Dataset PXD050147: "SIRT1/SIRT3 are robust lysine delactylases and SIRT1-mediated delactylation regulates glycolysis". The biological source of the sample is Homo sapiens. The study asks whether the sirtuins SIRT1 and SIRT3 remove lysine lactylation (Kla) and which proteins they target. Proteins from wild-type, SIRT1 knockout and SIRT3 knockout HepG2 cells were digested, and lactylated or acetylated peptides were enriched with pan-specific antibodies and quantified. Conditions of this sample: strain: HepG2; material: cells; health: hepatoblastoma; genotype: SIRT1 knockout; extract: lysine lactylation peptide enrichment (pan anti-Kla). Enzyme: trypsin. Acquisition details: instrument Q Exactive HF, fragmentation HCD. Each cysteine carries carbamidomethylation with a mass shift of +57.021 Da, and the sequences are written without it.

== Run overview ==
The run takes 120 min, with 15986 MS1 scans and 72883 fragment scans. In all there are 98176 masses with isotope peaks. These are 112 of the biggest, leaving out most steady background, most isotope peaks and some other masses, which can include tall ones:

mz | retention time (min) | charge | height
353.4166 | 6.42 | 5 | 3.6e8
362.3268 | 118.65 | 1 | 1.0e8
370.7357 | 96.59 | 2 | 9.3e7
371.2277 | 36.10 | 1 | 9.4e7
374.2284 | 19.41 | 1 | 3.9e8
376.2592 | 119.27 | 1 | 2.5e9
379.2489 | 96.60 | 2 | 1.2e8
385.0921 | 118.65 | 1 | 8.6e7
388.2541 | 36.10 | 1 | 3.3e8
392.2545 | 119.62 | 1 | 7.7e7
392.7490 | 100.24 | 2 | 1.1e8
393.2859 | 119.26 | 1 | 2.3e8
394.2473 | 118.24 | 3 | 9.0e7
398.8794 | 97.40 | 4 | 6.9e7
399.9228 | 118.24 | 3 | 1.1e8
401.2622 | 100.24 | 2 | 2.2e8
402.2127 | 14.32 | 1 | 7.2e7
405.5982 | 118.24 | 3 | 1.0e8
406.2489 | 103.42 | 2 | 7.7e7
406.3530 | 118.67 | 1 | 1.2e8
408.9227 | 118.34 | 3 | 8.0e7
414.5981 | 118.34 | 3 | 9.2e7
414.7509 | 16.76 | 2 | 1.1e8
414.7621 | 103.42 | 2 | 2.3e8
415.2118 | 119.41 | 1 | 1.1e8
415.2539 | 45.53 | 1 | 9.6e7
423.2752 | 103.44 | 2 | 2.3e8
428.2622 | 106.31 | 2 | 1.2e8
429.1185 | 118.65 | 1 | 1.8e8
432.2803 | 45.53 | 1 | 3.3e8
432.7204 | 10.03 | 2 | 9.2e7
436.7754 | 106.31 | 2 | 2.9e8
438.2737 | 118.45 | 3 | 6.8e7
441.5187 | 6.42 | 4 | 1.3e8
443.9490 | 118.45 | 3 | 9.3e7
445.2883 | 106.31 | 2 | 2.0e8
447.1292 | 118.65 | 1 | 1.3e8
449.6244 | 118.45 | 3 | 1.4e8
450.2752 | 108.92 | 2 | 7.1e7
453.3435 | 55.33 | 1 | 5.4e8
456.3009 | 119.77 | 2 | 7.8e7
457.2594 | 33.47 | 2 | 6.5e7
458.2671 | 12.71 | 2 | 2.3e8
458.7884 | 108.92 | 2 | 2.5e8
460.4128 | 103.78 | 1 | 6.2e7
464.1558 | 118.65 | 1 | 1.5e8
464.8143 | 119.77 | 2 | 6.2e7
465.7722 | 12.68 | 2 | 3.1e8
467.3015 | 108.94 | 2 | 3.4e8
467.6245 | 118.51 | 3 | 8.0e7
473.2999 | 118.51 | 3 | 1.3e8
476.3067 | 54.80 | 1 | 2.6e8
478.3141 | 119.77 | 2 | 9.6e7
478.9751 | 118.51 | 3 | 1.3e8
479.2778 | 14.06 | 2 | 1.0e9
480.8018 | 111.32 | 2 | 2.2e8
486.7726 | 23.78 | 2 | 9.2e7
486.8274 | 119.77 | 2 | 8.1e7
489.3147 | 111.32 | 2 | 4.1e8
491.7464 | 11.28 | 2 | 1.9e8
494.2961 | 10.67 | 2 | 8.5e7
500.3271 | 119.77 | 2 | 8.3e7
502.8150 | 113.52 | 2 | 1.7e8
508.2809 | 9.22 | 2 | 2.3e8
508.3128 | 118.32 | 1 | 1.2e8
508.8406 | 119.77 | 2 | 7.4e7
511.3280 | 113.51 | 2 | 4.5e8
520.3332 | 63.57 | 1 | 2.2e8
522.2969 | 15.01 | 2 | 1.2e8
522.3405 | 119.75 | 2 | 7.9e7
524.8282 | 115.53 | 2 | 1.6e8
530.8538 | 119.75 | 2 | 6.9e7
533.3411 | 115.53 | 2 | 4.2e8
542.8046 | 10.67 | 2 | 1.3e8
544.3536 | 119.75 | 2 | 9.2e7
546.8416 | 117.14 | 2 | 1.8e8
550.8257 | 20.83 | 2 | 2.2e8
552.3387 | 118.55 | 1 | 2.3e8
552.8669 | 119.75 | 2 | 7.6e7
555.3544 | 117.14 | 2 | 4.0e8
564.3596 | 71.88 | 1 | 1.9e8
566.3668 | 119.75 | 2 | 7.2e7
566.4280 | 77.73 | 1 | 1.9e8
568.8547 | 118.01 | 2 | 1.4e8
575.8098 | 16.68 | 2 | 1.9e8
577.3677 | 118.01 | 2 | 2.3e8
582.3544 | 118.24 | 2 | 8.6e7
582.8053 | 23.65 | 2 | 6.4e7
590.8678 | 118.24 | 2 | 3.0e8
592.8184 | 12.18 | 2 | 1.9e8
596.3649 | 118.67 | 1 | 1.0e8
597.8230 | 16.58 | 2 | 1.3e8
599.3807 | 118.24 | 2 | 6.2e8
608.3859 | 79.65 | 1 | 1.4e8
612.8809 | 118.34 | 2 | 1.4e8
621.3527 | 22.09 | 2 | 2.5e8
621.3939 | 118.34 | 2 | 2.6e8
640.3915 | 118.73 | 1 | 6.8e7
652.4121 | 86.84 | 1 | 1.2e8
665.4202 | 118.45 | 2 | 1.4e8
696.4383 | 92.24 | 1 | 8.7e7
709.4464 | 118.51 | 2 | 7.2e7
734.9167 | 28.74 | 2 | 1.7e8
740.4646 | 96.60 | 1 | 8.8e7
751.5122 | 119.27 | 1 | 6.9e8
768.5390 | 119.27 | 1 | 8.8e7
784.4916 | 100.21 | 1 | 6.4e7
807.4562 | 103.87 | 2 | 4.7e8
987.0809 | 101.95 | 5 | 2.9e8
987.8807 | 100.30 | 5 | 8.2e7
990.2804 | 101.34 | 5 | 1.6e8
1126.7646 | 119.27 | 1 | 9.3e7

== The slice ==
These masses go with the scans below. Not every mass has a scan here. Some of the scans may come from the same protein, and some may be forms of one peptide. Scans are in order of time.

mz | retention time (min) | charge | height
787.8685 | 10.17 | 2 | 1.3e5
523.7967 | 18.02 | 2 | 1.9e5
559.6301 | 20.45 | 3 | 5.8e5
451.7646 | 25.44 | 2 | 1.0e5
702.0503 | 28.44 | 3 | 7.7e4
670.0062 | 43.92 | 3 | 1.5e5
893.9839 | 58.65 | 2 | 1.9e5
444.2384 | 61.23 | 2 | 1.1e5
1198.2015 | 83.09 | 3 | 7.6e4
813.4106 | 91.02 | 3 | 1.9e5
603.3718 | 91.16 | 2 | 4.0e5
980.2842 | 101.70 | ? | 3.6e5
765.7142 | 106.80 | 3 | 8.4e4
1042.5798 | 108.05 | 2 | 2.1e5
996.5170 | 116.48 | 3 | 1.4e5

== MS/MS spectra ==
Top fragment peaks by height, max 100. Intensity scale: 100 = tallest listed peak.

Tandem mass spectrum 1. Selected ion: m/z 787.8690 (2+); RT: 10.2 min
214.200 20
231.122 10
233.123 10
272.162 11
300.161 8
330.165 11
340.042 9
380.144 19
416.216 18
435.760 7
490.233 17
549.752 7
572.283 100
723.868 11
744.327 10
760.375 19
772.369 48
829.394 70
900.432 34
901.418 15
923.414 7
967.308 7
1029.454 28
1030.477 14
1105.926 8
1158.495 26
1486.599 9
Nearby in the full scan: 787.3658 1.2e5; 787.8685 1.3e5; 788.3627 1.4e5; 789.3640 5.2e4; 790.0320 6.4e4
Call: SGAK(lac)EEAGPGGAGGGGSR as its M+1 isotope, probability 0.40
Peak identities: {"y11": 829.394, "y10": 772.369, "y12": 900.432, "y13": 1029.454, "y14": 1158.495, "b4": 416.216, "y6": 490.233, "internal AK(lac)": 272.162, "internal K(lac)E": 330.165}

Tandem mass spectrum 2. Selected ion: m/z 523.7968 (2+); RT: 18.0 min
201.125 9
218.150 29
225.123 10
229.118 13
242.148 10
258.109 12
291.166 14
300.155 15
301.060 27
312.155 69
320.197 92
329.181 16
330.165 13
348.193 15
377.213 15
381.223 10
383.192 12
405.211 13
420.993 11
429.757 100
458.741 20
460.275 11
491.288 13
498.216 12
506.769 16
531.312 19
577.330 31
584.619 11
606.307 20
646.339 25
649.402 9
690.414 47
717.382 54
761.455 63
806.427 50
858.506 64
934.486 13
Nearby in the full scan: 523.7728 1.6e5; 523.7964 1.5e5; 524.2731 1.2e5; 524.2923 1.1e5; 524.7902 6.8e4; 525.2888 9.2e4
Call: TSPALK(lac)TTR, probability 0.75
Peak identities: {"y7 2+": 429.757, "y7": 858.506, "y6": 761.455, "y5": 690.414, "y4": 577.330, "y3": 377.213, "y6 2+": 381.223}

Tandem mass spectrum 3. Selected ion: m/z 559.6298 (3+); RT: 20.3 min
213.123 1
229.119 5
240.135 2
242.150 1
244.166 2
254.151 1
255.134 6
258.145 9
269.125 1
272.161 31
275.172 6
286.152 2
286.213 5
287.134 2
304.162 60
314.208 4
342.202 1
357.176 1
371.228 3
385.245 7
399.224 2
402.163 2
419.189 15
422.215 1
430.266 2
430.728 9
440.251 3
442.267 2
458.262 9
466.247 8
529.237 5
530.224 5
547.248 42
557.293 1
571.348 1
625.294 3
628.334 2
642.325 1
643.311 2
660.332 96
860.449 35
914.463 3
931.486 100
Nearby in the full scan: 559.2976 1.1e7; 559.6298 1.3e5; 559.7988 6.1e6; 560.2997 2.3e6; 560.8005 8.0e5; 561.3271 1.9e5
Call: GTRDSVK(lac)TVLQDER as its M+1 isotope, probability 0.40
Peak identities: {"y5": 660.332, "y2": 304.162, "y4": 547.248, "y7": 860.449, "y3": 419.189, "y7 2+": 430.728, "y4-NH3": 530.224, "y4-H2O": 529.237, "internal TVL": 314.208, "y5-NH3": 643.311, "y2-H2O": 286.152, "y3-NH3": 402.163, "y2-NH3": 287.134, "internal TVLQ": 442.267, "internal LQD": 357.176, "y7-NH3 2+": 422.215, "internal LQ": 242.150, "y5-H2O": 642.325}

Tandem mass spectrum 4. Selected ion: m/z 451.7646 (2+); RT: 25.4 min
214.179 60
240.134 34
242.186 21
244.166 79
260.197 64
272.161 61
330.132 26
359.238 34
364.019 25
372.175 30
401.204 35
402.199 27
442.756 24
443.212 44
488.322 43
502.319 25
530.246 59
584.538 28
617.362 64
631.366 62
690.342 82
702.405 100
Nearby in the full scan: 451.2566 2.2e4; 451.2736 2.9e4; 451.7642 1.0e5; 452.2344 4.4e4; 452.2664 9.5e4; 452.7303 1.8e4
Call: K(lac)AEEILK, probability 0.70
Peak identities: {"y6": 702.405, "a2": 244.166, "y2": 260.197, "y5": 631.366, "b2": 272.161, "b4": 530.246, "internal AEEI": 443.212, "b3": 401.204, "internal EEI": 372.175, "internal AEE": 330.132, "y4": 502.319, "precursor-H2O 2+": 442.756, "y2-H2O": 242.186}

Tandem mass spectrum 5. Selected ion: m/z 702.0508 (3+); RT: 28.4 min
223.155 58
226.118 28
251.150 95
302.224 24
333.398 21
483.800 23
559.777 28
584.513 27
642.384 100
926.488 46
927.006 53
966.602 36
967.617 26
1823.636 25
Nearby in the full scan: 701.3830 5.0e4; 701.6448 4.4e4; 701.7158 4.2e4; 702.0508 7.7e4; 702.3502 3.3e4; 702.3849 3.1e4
Call: HLLDDNGQDKPVKPPTK(lac)K as its M+2 isotope, probability 0.40
Peak identities: {"y5": 642.384, "b2": 251.150, "a2": 223.155, "y16 2+": 926.488, "y8": 966.602, "y8 2+": 483.800}

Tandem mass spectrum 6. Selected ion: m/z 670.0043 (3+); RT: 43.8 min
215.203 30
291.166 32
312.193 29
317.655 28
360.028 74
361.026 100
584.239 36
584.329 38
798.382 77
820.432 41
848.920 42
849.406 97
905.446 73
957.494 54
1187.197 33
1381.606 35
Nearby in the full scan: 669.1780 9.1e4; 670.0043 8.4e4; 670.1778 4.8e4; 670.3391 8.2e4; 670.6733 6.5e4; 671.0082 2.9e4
Call: TPLTSADEHVHSK(lac)LEGSK, probability 0.35
Peak identities: {"y14 2+": 798.382, "y16 2+": 905.446, "y8": 957.494, "y15 2+": 848.920, "y7": 820.432, "y3": 291.166, "b3": 312.193}

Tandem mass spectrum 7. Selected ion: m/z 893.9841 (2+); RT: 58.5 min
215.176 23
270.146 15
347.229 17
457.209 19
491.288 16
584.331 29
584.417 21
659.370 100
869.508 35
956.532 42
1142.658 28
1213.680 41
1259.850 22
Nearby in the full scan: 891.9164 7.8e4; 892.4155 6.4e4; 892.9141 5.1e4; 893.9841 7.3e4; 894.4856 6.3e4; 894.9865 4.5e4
Call: SVSSNVASVSPIPAGSK(lac)K, probability 0.35
Peak identities: {"y6": 659.370, "y9": 956.532, "y12": 1213.680, "y8": 869.508, "y11": 1142.658, "b5-H2O": 457.209, "y2": 347.229, "y4": 491.288}

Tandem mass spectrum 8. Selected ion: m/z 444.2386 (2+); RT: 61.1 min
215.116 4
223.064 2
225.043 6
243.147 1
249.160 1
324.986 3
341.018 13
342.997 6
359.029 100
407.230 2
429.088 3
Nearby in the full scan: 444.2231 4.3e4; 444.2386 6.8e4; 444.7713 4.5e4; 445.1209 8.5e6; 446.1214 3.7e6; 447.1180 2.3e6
Call: LYGFPYK, probability 0.25
Peak identities: {"y3": 407.230, "a2": 249.160}

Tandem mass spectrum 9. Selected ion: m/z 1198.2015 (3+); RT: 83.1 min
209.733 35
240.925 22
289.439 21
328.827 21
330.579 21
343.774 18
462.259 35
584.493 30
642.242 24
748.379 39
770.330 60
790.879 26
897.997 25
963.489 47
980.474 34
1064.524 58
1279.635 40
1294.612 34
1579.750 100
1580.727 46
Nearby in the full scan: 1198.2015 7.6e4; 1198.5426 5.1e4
Call: KPADDQDPIDALSGDLDSCPSTTETSQNTAK(lac)DK, probability 0.40
Peak identities: {"y14": 1579.750, "b7": 770.330, "y9": 1064.524, "y8": 963.489, "b12": 1279.635, "y6": 748.379, "y3": 462.259, "b9": 980.474, "y11": 1294.612, "internal PADDQD": 642.242}

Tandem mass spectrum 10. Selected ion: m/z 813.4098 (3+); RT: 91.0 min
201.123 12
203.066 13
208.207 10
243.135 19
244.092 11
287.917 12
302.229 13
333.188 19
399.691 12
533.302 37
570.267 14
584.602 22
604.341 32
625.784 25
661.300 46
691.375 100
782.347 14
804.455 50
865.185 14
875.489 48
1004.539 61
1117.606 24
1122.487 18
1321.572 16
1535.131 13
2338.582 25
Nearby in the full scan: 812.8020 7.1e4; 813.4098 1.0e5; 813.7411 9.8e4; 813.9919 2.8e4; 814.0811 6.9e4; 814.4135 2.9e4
Call: KVEK(lac)DTM(ox)SDQALEALSASLGTR, probability 0.20; alternatively K(lac)VEKDTM(ox)SDQALEALSASLGTR, probability 0.15
Peak identities (top candidate): {"y7": 691.375, "y10": 1004.539, "y8": 804.455, "y9": 875.489, "b11 2+": 661.300, "y5": 533.302, "y6": 604.341, "b10 2+": 625.784, "y11": 1117.606, "y3": 333.188, "internal LE": 243.135, "b9": 1122.487, "b11": 1321.572, "internal SD": 203.066, "internal LS": 201.123, "internal DQ": 244.092}

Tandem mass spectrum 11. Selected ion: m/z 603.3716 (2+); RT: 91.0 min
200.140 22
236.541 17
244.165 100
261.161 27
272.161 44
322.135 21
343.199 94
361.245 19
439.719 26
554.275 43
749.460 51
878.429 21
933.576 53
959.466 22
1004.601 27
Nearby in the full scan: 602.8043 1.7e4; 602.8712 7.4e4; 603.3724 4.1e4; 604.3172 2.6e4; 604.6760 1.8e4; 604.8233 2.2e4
Call: K(lac)AALFLQTLK as its M+1 isotope, probability 0.90
Peak identities: {"a2": 244.165, "b3": 343.199, "y8": 933.576, "y6": 749.460, "b2": 272.161, "internal LF": 261.161, "y9": 1004.601, "y3": 361.245}

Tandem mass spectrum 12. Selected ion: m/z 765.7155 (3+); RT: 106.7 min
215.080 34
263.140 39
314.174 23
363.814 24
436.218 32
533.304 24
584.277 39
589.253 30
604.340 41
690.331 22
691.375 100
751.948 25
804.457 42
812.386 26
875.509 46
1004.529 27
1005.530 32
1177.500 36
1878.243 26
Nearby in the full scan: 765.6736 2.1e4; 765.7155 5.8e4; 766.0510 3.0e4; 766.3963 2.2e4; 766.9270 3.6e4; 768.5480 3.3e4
Call: VEK(lac)DTMSDQALEALSASLGTR as its M+1 isotope, probability 0.40
Peak identities: {"y7": 691.375, "y8": 804.457, "y6": 604.340, "b10": 1177.500, "y10 isotope": 1005.530, "b10 2+": 589.253, "y10": 1004.529, "y5": 533.304}

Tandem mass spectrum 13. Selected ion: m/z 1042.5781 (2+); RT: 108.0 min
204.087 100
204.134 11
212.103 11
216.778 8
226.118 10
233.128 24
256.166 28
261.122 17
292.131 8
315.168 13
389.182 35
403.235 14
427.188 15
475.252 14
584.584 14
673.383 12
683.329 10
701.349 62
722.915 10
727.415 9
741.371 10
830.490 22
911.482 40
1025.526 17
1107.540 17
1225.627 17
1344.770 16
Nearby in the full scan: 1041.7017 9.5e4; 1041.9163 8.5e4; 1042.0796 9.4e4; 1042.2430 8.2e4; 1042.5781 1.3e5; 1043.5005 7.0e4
Call: AALFLQTLK(lac)NPLPEAEAGK as its M+1 isotope, probability 0.40
Peak identities: {"y7": 701.349, "y9": 911.482, "b3": 256.166, "y10": 1025.526, "y11": 1225.627, "y5": 475.252, "b4": 403.235, "y2": 204.134, "y7-H2O": 683.329, "b7-H2O": 727.415}

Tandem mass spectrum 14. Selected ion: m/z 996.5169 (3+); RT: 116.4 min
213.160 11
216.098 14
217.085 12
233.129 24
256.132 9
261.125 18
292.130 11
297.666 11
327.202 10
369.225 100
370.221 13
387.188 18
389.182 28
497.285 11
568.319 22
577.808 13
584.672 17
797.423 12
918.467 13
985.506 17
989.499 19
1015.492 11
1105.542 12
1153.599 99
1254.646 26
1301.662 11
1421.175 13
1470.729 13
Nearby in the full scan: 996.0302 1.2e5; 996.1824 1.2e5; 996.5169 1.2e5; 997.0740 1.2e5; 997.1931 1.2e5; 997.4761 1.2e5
Call: FEDAK(lac)LAAAISEVVSQTPASTTQAGAPPR as its M+2 isotope, probability 0.40
Peak identities: {"y3": 369.225, "y12": 1153.599, "y13": 1254.646, "y6": 568.319, "b9": 989.499, "internal DAK(lac)": 387.188, "y10": 985.506, "internal SQ": 216.098, "b8": 918.467, "y8": 797.423, "internal SE": 217.085, "y5": 497.285, "internal LAAA": 327.202, "internal PAS": 256.132}

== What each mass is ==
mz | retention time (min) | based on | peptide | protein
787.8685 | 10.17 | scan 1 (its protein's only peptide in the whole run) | SGAK(lac)EEAGPGGAGGGGSR as its M+1 isotope (only a guess) | SFSWAP, if the peptide is right (rests on one peptide)
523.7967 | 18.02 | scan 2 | TSPALK(lac)TTR (uncertain) | CEP170, if the peptide is right
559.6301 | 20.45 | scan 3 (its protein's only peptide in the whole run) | GTRDSVK(lac)TVLQDER as its M+1 isotope (only a guess) | NUP188, if the peptide is right (rests on one peptide)
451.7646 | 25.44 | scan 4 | K(lac)AEEILK (uncertain) | CEP170 (or a close relative), if the peptide is right
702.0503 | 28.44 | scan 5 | HLLDDNGQDKPVKPPTK(lac)K as its M+2 isotope (only a guess) | CAST, if the peptide is right
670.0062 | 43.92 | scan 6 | TPLTSADEHVHSK(lac)LEGSK (only a guess) | CEP170, if the peptide is right
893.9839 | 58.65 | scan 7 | SVSSNVASVSPIPAGSK(lac)K (only a guess) | DYNC1LI1, if the peptide is right
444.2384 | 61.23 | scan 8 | LYGFPYK (only a guess) | DYNC1LI1, if the peptide is right
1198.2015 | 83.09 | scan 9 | KPADDQDPIDALSGDLDSCPSTTETSQNTAK(lac)DK (only a guess) | CAST, if the peptide is right
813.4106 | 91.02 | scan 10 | KVEK(lac)DTM(ox)SDQALEALSASLGTR (only a guess) | CAST, if the peptide is right
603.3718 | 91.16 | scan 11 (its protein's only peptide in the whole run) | K(lac)AALFLQTLK as its M+1 isotope | SFSWAP (rests on one peptide)
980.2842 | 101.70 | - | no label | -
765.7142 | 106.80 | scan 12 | VEK(lac)DTMSDQALEALSASLGTR as its M+1 isotope (only a guess) | CAST, if the peptide is right
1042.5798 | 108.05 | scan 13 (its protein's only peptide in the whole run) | AALFLQTLK(lac)NPLPEAEAGK as its M+1 isotope (only a guess) | SFSWAP, if the peptide is right (rests on one peptide)
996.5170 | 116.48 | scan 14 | FEDAK(lac)LAAAISEVVSQTPASTTQAGAPPR as its M+2 isotope (only a guess) | CAST, if the peptide is right